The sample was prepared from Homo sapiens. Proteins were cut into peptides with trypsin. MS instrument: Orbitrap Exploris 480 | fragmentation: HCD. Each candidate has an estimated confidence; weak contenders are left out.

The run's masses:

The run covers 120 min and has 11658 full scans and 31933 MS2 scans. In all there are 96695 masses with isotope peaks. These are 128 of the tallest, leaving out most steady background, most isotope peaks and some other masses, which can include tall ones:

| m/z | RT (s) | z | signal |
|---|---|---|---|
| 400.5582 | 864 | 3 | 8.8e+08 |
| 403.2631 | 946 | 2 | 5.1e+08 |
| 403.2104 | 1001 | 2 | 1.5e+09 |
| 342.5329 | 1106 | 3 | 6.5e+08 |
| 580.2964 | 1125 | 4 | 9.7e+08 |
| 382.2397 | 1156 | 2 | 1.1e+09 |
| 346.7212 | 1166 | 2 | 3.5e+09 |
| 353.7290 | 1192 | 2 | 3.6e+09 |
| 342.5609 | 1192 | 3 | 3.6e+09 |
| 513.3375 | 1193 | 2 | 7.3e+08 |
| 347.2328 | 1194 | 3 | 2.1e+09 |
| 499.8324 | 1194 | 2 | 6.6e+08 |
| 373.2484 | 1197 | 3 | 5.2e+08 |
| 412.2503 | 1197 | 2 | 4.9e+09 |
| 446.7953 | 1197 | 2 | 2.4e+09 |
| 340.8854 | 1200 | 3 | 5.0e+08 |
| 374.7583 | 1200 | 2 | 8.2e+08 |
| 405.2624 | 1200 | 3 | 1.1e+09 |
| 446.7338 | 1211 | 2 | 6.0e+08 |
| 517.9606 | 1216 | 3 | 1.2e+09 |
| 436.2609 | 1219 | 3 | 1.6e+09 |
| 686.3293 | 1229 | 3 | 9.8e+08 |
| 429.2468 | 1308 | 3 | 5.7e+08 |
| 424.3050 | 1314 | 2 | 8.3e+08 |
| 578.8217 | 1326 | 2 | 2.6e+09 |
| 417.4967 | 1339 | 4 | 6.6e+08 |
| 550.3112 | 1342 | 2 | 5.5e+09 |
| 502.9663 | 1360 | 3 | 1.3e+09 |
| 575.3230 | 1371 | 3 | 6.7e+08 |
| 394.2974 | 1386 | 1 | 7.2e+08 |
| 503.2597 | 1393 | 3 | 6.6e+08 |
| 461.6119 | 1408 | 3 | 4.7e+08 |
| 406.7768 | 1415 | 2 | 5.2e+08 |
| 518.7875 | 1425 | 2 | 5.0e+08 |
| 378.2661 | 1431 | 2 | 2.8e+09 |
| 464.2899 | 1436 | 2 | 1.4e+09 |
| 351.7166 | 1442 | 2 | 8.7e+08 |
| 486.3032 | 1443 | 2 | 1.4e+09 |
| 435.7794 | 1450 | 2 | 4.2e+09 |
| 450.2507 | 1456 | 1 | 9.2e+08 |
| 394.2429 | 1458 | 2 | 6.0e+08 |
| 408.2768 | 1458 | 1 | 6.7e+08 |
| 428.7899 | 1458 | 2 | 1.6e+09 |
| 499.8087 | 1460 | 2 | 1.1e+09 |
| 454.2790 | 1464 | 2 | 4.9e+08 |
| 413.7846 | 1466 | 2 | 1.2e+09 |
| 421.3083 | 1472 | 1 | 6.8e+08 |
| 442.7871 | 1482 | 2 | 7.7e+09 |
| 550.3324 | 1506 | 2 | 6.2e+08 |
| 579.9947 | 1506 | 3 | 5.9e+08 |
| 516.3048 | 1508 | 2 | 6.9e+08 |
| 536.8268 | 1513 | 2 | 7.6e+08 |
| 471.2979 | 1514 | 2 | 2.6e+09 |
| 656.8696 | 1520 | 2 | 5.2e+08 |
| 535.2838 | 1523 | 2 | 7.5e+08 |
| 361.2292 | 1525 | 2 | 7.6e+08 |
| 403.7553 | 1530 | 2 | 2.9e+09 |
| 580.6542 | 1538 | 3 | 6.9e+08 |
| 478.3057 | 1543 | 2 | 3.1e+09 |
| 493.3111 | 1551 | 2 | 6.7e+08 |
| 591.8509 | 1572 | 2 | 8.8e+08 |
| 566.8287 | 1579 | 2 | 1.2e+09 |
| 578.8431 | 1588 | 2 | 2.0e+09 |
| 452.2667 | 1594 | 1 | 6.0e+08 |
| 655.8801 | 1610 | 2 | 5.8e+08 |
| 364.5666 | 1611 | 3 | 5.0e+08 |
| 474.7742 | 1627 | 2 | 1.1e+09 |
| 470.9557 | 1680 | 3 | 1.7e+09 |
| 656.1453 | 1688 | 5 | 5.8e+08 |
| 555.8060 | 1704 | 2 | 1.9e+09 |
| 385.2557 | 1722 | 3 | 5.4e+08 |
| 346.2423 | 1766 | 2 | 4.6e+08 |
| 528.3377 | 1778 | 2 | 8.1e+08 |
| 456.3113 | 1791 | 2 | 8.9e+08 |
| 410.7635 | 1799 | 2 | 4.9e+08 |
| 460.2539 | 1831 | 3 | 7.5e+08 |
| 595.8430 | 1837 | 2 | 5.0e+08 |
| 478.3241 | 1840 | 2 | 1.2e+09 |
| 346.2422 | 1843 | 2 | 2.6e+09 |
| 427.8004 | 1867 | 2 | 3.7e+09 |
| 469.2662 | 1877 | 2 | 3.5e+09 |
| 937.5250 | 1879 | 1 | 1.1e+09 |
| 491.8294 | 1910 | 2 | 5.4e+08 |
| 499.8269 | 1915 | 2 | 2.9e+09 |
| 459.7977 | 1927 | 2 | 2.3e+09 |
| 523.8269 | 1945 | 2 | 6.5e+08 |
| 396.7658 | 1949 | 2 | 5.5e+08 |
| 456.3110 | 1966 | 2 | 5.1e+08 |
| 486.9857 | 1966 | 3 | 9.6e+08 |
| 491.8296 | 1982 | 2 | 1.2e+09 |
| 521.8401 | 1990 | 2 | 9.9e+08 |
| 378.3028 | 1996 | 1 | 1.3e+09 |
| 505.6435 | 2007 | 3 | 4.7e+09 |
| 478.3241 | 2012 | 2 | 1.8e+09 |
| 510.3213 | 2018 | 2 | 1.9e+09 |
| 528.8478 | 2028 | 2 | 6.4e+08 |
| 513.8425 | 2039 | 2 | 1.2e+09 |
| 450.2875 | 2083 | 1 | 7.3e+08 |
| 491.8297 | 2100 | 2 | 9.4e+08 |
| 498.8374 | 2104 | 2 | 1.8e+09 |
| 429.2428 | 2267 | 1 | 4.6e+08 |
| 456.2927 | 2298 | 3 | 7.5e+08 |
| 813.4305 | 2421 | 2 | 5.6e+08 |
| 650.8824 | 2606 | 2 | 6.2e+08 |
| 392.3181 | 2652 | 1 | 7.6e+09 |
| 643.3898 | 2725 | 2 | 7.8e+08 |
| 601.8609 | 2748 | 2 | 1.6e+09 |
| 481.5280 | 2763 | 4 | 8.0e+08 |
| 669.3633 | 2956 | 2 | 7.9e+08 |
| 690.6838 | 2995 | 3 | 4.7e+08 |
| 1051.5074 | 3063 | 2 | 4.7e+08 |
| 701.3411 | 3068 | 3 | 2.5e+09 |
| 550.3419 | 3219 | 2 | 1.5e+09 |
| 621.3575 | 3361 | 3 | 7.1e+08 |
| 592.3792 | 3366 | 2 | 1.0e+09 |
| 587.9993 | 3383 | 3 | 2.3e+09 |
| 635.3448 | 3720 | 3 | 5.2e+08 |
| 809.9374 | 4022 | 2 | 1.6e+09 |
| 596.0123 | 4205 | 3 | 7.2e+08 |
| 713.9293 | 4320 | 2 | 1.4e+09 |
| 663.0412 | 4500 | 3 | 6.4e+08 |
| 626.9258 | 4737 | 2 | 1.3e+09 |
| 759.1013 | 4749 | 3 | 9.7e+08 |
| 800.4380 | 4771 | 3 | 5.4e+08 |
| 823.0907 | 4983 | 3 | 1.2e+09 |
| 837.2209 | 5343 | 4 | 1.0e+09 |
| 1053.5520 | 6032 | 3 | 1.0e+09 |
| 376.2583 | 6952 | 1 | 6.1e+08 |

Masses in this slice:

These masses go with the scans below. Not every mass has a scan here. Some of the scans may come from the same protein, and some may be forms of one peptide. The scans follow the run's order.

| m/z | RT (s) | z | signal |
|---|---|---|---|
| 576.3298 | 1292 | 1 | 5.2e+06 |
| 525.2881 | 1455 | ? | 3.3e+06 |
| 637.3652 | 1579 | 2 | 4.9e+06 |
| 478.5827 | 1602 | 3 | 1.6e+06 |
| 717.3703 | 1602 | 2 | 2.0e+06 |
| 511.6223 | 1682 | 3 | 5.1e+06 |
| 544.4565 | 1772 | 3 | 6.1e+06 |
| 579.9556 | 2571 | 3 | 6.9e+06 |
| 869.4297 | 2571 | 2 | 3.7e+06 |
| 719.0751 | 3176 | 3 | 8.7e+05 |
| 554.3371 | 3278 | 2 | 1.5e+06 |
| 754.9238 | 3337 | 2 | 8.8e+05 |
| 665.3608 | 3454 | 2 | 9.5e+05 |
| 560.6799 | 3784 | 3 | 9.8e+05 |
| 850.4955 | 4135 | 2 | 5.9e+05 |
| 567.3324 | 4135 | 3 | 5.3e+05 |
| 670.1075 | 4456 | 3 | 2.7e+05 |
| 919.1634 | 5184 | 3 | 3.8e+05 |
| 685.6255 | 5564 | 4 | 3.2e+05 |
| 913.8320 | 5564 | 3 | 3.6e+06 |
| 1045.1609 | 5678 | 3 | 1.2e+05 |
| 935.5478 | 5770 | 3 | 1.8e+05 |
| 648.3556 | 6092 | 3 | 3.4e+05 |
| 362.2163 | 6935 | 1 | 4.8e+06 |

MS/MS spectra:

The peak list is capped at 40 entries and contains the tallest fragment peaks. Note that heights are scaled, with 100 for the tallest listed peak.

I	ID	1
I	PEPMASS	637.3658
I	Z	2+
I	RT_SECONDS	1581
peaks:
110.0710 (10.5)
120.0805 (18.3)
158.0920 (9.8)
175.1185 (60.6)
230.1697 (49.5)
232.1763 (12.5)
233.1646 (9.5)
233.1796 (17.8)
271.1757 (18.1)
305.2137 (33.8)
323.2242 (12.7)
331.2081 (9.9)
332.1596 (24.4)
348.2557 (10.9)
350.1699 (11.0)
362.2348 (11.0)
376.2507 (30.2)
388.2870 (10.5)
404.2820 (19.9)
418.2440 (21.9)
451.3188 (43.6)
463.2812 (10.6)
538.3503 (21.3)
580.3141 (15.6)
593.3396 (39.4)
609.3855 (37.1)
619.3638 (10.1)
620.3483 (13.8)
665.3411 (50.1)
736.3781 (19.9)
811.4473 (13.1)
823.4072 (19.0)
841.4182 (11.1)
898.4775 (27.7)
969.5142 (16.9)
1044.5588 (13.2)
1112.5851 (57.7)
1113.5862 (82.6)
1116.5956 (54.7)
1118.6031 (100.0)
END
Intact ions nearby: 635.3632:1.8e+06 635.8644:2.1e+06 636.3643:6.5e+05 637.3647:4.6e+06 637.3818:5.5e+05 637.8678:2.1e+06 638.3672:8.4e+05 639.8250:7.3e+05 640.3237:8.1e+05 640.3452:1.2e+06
Marked peaks: y1 (451.3188); y2 (538.3503); y3 (609.3855); y5 (811.4473); y6 (898.4775); b1 (376.2507); b2 (463.2812); b4 (665.3411); b5 (736.3781); b6 (823.4072); a1 (348.2557); intact tag (305.2137)
Proposed sequence: [+304.2071]-ASSDASK[+304.2071] (prob. 99%)

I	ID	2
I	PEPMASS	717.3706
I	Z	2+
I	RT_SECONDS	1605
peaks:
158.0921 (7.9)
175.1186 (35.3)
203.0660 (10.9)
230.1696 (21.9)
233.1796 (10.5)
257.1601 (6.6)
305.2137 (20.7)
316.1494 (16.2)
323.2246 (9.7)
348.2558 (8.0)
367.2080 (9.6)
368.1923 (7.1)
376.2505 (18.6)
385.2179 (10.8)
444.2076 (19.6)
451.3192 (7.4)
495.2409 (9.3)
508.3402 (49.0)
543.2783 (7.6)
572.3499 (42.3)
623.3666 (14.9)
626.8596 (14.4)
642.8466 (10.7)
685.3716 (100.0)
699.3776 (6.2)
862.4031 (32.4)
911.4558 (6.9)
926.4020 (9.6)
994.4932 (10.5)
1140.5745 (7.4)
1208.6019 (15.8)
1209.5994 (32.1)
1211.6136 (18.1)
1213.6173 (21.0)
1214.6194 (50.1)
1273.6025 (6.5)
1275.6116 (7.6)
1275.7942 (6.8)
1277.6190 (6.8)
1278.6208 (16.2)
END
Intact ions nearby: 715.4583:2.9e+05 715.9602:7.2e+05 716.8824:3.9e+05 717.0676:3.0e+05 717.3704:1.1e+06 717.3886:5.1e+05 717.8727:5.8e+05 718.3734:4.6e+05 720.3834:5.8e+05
Marked peaks: y1 (451.3192); y2 (508.3402); y3 (623.3666); y5 (911.4558); b1 (376.2505); b5 (926.4020); y6-CH4SO (994.4932); b5-CH4SO (862.4031); a1 (348.2558); parent-CH4SO 2+ (685.3716); intact tag (305.2137)
Proposed sequence: [+304.2071]-AM[+15.9949]C[+57.0215]QN[+0.9840]GK[+304.2071] (prob. 99%)

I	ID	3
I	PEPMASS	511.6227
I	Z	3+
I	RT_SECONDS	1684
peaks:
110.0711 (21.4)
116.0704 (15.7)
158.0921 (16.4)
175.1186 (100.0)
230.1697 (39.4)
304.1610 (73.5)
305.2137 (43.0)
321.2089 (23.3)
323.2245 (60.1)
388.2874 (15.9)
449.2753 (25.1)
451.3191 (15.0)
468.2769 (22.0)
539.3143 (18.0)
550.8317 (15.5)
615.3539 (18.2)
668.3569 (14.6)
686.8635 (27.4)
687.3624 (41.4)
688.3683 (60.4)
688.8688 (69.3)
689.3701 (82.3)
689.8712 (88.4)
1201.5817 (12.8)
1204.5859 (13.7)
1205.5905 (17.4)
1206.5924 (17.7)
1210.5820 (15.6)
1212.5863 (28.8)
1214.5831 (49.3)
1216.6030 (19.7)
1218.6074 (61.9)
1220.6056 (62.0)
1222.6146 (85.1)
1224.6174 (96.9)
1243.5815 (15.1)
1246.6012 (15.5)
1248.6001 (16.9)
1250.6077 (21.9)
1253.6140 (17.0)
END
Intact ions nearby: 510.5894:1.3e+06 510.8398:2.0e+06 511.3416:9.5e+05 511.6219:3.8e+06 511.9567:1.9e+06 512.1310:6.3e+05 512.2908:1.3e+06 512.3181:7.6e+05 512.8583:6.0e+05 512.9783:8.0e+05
Marked peaks: y1 (175.1186); y2 (304.1610); b1 (468.2769); b2 (539.3143); b3 (668.3569); b4 2+ (550.8317); b5 2+ (615.3539); y1-NH3 (158.0921); intact tag (305.2137)
Proposed sequence: [+304.2071]-YAEK[+304.2071]Q[+0.9840]ER (prob. 99%)

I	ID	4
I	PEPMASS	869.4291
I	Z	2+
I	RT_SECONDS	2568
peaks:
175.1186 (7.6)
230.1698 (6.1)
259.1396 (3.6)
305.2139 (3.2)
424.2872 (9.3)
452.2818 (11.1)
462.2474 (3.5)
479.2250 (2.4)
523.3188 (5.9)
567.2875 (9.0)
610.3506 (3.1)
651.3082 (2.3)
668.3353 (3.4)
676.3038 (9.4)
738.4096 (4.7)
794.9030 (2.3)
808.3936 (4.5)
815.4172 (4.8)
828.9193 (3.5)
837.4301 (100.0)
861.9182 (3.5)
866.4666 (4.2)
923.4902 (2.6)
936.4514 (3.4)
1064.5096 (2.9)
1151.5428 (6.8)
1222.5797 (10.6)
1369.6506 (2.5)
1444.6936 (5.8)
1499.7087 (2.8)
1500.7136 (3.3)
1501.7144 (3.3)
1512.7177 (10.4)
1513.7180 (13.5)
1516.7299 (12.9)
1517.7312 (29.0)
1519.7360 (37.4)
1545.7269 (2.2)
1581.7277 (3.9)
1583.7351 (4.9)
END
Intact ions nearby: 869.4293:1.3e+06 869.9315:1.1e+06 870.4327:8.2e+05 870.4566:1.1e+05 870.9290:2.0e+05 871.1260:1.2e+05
Marked peaks: y1 (175.1186); y5 (567.2875); y6 (668.3353); b1 (452.2818); b2 (523.3188); b3 (610.3506); b4 (738.4096); b5 (866.4666); b6 (923.4902); y2-NH3 (259.1396); y4-NH3 (479.2250); y6-NH3 (651.3082); y8-CH4SO (808.3936); y9-CH4SO (936.4514); y10-CH4SO (1064.5096); y11-CH4SO (1151.5428); y12-CH4SO (1222.5797); b11-H2O (1444.6936); b12-H2O (1545.7269); a1 (424.2872); parent-CH4SO 2+ (837.4301); intact tag (305.2139)
Proposed sequence: [+304.2071]-FASQQGM[+15.9949]TAYGTR (prob. 99%)

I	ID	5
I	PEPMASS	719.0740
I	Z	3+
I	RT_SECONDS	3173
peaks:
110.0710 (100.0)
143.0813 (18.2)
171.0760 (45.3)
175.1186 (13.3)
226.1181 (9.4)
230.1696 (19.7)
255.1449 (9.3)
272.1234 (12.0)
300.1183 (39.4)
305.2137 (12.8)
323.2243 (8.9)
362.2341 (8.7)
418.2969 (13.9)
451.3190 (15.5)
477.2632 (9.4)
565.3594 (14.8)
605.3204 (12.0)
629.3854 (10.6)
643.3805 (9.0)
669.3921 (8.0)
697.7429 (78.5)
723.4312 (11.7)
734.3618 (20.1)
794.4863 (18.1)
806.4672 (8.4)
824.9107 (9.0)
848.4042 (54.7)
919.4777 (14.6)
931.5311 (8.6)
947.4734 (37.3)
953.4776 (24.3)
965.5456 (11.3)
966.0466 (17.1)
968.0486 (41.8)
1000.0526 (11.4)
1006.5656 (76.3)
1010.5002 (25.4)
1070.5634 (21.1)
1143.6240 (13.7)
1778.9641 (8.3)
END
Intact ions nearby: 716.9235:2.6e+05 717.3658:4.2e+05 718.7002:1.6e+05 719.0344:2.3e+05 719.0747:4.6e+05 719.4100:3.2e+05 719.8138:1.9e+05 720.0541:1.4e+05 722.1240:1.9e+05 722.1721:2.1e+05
Marked peaks: y1 (451.3190); y2 (565.3594); y4 (723.4312); b9 2+ (643.3805); y5-CH4SO (806.4672); parent-CH4SO 3+ (697.7429); intact tag (305.2137)
Proposed sequence: [+304.2071]-EGRNIIGLQM[+15.9949]GTNK[+304.2071] (prob. 65%); none of these (prob. 35%)

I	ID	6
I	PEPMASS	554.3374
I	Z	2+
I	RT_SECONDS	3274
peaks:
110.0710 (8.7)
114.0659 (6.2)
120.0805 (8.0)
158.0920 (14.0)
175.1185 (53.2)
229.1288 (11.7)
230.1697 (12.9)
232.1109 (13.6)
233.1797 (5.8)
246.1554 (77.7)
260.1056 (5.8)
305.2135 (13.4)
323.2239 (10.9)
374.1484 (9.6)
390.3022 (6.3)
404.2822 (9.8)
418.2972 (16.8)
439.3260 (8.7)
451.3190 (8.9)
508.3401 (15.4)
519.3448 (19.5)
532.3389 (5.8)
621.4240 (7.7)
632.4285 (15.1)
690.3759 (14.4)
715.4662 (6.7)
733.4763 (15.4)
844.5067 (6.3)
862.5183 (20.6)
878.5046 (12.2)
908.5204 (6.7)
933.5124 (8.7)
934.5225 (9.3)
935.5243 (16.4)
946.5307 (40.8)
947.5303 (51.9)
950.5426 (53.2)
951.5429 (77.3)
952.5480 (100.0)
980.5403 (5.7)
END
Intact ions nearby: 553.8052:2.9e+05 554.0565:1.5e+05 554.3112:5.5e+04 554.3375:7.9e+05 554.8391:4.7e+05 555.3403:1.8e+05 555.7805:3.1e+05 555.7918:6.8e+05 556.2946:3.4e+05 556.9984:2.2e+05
Marked peaks: y1 (175.1185); y2 (246.1554); y6 (690.3759); b1 (418.2972); b2 (519.3448); b3 (632.4285); b4 (733.4763); b5 (862.5183); y1-NH3 (158.0920); y2-NH3 (229.1288); b4-H2O (715.4662); b5-H2O (844.5067); a1 (390.3022); intact tag (305.2135)
Proposed sequence: [+304.2071]-LTLTEAR (prob. 95%)

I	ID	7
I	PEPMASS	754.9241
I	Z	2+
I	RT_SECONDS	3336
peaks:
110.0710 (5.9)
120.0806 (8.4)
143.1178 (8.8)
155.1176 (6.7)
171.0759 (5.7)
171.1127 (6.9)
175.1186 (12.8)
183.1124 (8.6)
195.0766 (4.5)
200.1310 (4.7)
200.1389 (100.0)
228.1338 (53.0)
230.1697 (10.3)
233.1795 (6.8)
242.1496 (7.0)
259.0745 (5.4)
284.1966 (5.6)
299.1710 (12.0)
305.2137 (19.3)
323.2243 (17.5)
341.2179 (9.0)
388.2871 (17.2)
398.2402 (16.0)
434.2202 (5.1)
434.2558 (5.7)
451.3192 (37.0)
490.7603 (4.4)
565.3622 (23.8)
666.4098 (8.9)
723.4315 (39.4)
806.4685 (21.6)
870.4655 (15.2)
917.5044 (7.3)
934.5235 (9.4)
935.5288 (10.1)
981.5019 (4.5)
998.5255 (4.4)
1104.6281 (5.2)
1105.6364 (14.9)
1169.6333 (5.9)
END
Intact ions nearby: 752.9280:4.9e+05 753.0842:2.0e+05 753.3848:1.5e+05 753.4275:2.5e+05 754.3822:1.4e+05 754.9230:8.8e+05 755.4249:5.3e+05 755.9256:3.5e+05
Marked peaks: y1 (451.3192); y2 (565.3622); y3 (666.4098); y4 (723.4315); y5 (870.4655); y6 (998.5255); b2 (228.1338); b3 (341.2179); b4 (398.2402); y5-CH4SO (806.4685); y6-CH4SO (934.5235); y6-NH3 (981.5019); y6-H2O 2+ (490.7603); y8-CH4SO (1104.6281); a2 (200.1389); internal IG-CO (143.1178); internal IG (171.1127); internal LQ (242.1496); internal IIG (284.1966); internal GLQ (299.1710); intact tag (305.2137); y6-CH4SO iso1 (935.5288)
Proposed sequence: NIIGLQM[+15.9949]GTNK[+304.2071] (prob. 99%)

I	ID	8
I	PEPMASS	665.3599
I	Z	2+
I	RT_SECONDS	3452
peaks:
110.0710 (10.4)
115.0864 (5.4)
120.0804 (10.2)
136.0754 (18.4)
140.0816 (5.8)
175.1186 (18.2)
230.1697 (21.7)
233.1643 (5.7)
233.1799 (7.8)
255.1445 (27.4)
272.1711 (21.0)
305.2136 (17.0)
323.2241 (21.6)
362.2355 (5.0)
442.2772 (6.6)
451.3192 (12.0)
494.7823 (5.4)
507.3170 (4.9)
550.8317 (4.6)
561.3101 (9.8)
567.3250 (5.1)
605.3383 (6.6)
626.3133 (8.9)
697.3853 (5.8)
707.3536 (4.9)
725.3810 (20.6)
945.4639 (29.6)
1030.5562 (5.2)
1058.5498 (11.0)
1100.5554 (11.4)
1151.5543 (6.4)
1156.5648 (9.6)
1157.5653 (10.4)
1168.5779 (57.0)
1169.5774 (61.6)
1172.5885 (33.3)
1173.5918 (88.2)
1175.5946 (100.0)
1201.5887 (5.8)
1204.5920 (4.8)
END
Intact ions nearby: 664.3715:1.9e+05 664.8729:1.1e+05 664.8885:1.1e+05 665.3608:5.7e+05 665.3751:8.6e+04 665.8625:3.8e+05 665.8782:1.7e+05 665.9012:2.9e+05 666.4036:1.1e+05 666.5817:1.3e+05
Marked peaks: y1 (175.1186); y2 (272.1711); y4 (442.2772); y5 (605.3383); b1 (362.2355); b3 (626.3133); b4 (725.3810); b6 (945.4639); b7 (1058.5498); y2-NH3 (255.1445); a4 (697.3853); a7 (1030.5562); immonium Y (136.0754); intact tag (305.2136)
Proposed sequence: [+304.2071]-GM[+31.9898]TVYGLPR (prob. 90%)

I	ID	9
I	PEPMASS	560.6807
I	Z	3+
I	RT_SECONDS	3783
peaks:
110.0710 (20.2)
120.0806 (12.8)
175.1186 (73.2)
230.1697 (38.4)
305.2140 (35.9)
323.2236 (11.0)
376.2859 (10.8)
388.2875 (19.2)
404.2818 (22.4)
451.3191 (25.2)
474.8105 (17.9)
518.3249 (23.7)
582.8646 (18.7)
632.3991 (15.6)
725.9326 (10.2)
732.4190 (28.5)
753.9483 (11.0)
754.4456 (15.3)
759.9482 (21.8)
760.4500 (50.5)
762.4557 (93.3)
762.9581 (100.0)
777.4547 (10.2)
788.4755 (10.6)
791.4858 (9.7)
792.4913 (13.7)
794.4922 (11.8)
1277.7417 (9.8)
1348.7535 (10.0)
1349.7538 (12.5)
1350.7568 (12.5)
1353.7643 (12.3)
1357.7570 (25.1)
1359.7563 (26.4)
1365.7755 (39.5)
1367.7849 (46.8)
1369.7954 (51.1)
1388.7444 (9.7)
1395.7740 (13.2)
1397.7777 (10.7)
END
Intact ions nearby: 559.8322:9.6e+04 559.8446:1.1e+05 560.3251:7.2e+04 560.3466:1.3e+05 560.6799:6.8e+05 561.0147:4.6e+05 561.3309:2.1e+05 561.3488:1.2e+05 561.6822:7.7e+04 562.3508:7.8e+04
Marked peaks: y1 (175.1186); y5 2+ (474.8105); b1 (404.2818); b2 (518.3249); b4 (732.4190); b5 2+ (582.8646); b6 2+ (632.3991); a1 (376.2859); intact tag (305.2140)
Proposed sequence: [+304.2071]-VNVDK[+304.2071]VLER (prob. 99%)

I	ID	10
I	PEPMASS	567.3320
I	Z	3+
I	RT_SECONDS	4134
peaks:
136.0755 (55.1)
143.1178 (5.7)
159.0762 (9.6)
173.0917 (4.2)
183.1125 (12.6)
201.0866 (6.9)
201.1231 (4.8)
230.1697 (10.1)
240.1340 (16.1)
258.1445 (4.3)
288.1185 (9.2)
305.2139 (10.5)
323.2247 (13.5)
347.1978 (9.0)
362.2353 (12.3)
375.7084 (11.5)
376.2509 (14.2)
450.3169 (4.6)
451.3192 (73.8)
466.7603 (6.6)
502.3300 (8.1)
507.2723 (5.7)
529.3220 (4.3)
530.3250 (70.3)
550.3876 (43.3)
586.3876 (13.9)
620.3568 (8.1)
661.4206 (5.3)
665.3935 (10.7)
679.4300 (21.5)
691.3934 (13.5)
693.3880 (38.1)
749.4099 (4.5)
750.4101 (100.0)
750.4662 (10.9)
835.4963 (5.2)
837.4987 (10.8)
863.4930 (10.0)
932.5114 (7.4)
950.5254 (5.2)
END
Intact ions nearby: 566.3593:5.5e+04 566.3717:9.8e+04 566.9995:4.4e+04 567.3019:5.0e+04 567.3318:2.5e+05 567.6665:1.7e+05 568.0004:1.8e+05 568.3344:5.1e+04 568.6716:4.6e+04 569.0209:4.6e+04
Marked peaks: y1 (451.3192); y2 (550.3876); y3 (679.4300); y4 (750.4662); y5 (837.4987); b1 (362.2353); b3 (530.3250); b4 (693.3880); b5 (750.4101); b6 (863.4930); b7 (950.5254); y3-H2O (661.4206); b7-H2O (932.5114); a3 (502.3300); a4 (665.3935); a6 (835.4963); internal SA (159.0762); internal AE-CO (173.0917); internal LS-H2O (183.1125); internal AE (201.0866); internal LS (201.1231); internal GLS-H2O (240.1340); internal GLS (258.1445); internal SAE (288.1185); immonium Y (136.0755); intact tag (305.2139)
Proposed sequence: [+304.2071]-GPAYGLSAEVK[+304.2071] (prob. 99%)

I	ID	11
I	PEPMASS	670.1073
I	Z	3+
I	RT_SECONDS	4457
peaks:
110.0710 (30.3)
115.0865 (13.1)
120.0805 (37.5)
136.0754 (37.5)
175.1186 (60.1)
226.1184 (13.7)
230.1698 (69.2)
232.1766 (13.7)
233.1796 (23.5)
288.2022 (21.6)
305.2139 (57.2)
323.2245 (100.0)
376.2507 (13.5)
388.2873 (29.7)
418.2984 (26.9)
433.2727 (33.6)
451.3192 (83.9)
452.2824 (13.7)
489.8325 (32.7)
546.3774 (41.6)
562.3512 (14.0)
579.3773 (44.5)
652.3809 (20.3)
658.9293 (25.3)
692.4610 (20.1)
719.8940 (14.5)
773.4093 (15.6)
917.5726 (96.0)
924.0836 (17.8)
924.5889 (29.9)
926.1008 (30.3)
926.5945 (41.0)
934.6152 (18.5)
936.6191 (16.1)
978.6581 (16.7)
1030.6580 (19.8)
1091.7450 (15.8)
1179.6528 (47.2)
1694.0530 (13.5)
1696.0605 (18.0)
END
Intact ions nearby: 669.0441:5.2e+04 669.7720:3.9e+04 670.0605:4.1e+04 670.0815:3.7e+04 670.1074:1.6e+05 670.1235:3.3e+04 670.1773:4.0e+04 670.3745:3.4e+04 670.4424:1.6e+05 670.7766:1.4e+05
Marked peaks: y1 (451.3192); y2 (579.3773); y3 (692.4610); y5 (917.5726); y6 (1030.6580); b1 (433.2727); b3 (978.6581); b3 2+ (489.8325); b4 (1091.7450); b4 2+ (546.3774); b6 2+ (658.9293); y2-NH3 (562.3512); internal LPQI (452.2824); intact tag (305.2139)
Proposed sequence: [+304.2071]-QLK[+304.2071]LPQIQK[+304.2071] (prob. 99%)

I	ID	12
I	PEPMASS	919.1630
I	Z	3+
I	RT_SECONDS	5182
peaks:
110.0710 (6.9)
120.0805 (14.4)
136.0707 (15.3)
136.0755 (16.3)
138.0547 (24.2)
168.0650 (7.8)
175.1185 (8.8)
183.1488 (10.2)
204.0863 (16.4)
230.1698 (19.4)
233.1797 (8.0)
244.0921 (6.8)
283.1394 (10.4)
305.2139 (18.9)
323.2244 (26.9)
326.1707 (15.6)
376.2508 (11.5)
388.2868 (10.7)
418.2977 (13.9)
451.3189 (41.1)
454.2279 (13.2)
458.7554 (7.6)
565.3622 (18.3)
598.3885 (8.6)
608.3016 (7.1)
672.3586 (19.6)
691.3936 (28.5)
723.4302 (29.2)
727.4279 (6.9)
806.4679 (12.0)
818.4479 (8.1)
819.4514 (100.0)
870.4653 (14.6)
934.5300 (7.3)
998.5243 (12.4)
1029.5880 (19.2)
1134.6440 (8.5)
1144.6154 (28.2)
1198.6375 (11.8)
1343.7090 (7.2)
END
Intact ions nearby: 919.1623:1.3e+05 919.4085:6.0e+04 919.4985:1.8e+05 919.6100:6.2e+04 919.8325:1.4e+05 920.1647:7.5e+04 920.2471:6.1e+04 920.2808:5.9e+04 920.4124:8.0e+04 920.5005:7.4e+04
Marked peaks: y1 (451.3189); y2 (565.3622); y4 (723.4302); y5 (870.4653); y6 (998.5243); y8 (1198.6375); b1 (418.2977); b4 (691.3936); b5 (819.4514); b7 (1029.5880); b8 (1144.6154); b10 (1343.7090); y5-CH4SO (806.4679); y6-CH4SO (934.5300); y8-CH4SO (1134.6440); internal DQ (244.0921); internal PLD (326.1707); internal DQPL (454.2279); intact tag (305.2139)
Proposed sequence: [+304.2071]-LGTDQPLDQATISLQM[+15.9949]GTNK[+304.2071] (prob. 99%)

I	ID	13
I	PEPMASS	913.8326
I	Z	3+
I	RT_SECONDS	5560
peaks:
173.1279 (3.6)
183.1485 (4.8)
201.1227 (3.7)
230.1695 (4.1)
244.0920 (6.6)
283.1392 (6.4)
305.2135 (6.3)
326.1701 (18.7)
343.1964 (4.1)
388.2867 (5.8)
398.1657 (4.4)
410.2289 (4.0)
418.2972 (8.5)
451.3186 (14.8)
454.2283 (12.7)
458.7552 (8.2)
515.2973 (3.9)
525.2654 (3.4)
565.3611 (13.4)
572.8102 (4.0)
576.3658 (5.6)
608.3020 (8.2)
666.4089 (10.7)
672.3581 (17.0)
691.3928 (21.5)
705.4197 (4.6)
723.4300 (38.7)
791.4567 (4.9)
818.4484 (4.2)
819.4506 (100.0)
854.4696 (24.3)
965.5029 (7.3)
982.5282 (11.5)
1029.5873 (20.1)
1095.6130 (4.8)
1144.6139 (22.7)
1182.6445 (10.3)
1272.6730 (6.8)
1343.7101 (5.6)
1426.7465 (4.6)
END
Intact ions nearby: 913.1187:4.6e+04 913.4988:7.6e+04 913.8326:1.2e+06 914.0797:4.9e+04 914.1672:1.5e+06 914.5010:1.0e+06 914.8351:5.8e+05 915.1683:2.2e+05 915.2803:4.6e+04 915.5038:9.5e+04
Relative to scan 12, the neutral mass is about 15.99 Da lighter. Recurring here: that scan's b4, b5, b7, b8, b10, y1, y2 and y4. Shifted by that mass: scan 12's y5 to 854.4696, y6 to 982.5282, y8 to 1182.6445.
Marked peaks: y1 (451.3186); y2 (565.3611); y3 (666.4089); y4 (723.4300); y5 (854.4696); y6 (982.5282); y7 (1095.6130); y8 (1182.6445); b1 (418.2972); b3 (576.3658); b4 (691.3928); b5 (819.4506); b7 (1029.5873); b8 (1144.6139); b9 (1272.6730); b10 (1343.7101); y4-H2O (705.4197); y6-NH3 (965.5029); b11-H2O (1426.7465); a5 (791.4567); internal IS-CO (173.1279); internal IS (201.1227); internal DQ (244.0920); internal PLD (326.1701); internal DQPL (454.2283); internal PLDQA (525.2654); intact tag (305.2135)
Proposed sequence: [+304.2071]-LGTDQPLDQATISLQMGTNK[+304.2071] (prob. 99%)

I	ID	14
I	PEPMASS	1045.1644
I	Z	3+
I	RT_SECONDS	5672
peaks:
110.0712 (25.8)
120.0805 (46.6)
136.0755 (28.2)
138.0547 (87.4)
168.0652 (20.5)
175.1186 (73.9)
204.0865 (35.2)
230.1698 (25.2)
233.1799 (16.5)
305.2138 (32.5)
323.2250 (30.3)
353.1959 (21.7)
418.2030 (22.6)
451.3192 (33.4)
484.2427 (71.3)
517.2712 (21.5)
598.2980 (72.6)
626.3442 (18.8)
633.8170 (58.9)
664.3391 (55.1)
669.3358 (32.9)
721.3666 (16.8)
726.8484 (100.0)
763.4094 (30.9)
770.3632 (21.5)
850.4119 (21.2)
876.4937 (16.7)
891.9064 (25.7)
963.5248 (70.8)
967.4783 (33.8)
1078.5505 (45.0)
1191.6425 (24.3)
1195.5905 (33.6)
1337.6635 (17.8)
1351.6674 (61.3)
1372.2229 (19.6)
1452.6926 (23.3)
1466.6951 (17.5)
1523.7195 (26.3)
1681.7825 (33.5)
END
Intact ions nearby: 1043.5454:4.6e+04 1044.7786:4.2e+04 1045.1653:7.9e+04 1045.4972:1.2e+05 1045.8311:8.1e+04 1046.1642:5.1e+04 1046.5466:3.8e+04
Marked peaks: y1 (175.1186); y4 (418.2030); y5 (517.2712); y6 (664.3391); y7 (763.4094); y8 (876.4937); y9 (963.5248); y10 (1078.5505); y11 (1191.6425); y12 (1351.6674); y13 (1466.6951); y14 (1523.7195); y16 (1681.7825); b3 2+ (353.1959); b5 (967.4783); b5 2+ (484.2427); b7 (1195.5905); b7 2+ (598.2980); b8 2+ (633.8170); b9 (1337.6635); b9 2+ (669.3358); b10 (1452.6926); b10 2+ (726.8484); b11 2+ (770.3632); b14 2+ (891.9064); immonium F (120.0805); intact tag (305.2138)
Proposed sequence: [+304.2071]-REDFDVEAADSAGN[+0.9840]C[+57.0215]LDSLVFVAGDR (prob. 99%)

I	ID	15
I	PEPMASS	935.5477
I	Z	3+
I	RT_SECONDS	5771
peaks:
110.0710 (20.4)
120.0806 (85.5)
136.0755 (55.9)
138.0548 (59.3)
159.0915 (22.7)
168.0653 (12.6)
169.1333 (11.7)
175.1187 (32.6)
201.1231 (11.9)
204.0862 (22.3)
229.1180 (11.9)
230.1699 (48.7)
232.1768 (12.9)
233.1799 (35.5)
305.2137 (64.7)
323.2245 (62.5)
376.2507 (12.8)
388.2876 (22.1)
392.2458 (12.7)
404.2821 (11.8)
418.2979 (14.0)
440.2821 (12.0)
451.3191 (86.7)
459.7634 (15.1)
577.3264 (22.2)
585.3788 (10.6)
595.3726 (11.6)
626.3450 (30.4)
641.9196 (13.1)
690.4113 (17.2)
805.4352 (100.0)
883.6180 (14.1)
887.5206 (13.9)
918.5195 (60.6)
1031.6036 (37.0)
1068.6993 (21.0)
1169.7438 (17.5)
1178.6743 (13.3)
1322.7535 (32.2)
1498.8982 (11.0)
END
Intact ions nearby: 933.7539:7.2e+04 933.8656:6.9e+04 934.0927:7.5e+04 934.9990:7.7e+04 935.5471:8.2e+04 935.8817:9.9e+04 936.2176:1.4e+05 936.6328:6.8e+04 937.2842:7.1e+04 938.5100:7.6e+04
Marked peaks: y1 (451.3191); y2 (883.6180); y4 (1068.6993); y5 (1169.7438); y5 2+ (585.3788); y6 2+ (641.9196); y8 (1498.8982); y10 2+ (887.5206); b1 (392.2458); b3 (577.3264); b4 (690.4113); b5 (805.4352); b6 (918.5195); b7 (1031.6036); b8 (1178.6743); internal LD-CO (201.1231); internal LD (229.1180); immonium F (120.0806); intact tag (305.2137)
Proposed sequence: [+304.2071]-SNALDIIFQTDLTGQK[+304.2071]K[+304.2071] (prob. 99%)

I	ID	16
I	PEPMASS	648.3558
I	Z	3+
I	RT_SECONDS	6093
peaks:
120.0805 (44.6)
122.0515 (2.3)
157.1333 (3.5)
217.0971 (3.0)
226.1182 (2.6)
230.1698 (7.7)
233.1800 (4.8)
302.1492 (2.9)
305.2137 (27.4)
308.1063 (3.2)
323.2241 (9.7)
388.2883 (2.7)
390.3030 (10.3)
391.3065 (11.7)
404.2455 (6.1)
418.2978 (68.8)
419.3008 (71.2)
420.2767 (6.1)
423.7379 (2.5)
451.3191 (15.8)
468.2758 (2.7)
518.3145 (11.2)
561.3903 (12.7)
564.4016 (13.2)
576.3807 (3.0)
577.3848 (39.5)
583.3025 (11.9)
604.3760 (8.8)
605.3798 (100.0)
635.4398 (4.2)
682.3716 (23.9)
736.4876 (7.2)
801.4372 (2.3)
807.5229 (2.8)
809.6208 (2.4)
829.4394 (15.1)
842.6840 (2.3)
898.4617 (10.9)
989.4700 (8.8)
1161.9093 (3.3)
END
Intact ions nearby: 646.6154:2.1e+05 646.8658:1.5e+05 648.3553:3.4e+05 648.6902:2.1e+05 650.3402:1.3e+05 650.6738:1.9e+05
Marked peaks: y1 (451.3191); y2 (564.4016); y3 (635.4398); y4 (736.4876); y5 (807.5229); b1 (468.2758); b2 (583.3025); b3 (682.3716); b4 (829.4394); b5 (989.4700); immonium F (120.0805); intact tag (305.2137)
Proposed sequence: [+304.2071]-YDVFC[+57.0215]FATALK[+304.2071] (prob. 99%)

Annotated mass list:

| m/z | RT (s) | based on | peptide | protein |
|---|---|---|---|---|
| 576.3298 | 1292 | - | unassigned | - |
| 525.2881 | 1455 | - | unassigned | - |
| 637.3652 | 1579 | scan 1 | [+304.2071]-ASSDASK[+304.2071] | FLNB |
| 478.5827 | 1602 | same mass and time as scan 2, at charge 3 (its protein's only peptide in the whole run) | [+304.2071]-AM[+15.9949]C[+57.0215]QN[+0.9840]GK[+304.2071] | CFHR2 (rests on one peptide) |
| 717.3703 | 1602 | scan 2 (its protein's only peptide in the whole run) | [+304.2071]-AM[+15.9949]C[+57.0215]QN[+0.9840]GK[+304.2071] | CFHR2 (rests on one peptide) |
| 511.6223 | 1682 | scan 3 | [+304.2071]-YAEK[+304.2071]Q[+0.9840]ER | CNN1 |
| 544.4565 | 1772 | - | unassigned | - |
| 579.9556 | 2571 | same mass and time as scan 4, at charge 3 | [+304.2071]-FASQQGM[+15.9949]TAYGTR | CNN1 |
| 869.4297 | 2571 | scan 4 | [+304.2071]-FASQQGM[+15.9949]TAYGTR | CNN1 |
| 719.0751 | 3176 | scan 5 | [+304.2071]-EGRNIIGLQM[+15.9949]GTNK[+304.2071] (uncertain) | CNN1, if the peptide is right |
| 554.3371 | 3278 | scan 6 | [+304.2071]-LTLTEAR | HAPLN3 (or a close relative) |
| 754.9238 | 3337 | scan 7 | NIIGLQM[+15.9949]GTNK[+304.2071] | CNN1 |
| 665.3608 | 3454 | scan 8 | [+304.2071]-GM[+31.9898]TVYGLPR | CNN1 |
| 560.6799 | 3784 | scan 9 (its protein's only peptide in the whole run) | [+304.2071]-VNVDK[+304.2071]VLER | VAMP3 (or a close relative) (rests on one peptide) |
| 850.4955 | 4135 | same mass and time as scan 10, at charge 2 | [+304.2071]-GPAYGLSAEVK[+304.2071] | CNN1 |
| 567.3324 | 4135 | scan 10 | [+304.2071]-GPAYGLSAEVK[+304.2071] | CNN1 |
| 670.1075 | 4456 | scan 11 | [+304.2071]-QLK[+304.2071]LPQIQK[+304.2071] | CHMP2A |
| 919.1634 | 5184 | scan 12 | [+304.2071]-LGTDQPLDQATISLQM[+15.9949]GTNK[+304.2071] | CNN1 |
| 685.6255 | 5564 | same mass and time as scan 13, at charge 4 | [+304.2071]-LGTDQPLDQATISLQMGTNK[+304.2071] | CNN1 |
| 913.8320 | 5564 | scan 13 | [+304.2071]-LGTDQPLDQATISLQMGTNK[+304.2071] | CNN1 |
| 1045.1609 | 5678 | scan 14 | [+304.2071]-REDFDVEAADSAGN[+0.9840]C[+57.0215]LDSLVFVAGDR | C1S |
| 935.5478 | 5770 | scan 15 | [+304.2071]-SNALDIIFQTDLTGQK[+304.2071]K[+304.2071] | C1S |
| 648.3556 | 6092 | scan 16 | [+304.2071]-YDVFC[+57.0215]FATALK[+304.2071] | HAPLN3 |
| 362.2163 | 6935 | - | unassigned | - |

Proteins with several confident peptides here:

- Scans 3, 4, 7, 8, 10, 12 and 13: 6 peptides of Calponin-1 (CNN1, P51911). These scans cover residues 9-19, 144-150, 162-185, 193-212 and 257-265 of its 297 residues. Scan 5 may belong here too.
- Scans 6 and 16: 2 peptides of Hyaluronan and proteoglycan link protein 3 (HAPLN3, Q96S86). These scans cover residues 255-265 and 277-283 of its 360 residues. 1 of the peptides could also come from a close relative.
- Scans 14 and 15: 2 peptides of Complement C1s subcomponent (C1S, P09871). These scans cover residues 220-245 and 265-281 of its 688 residues.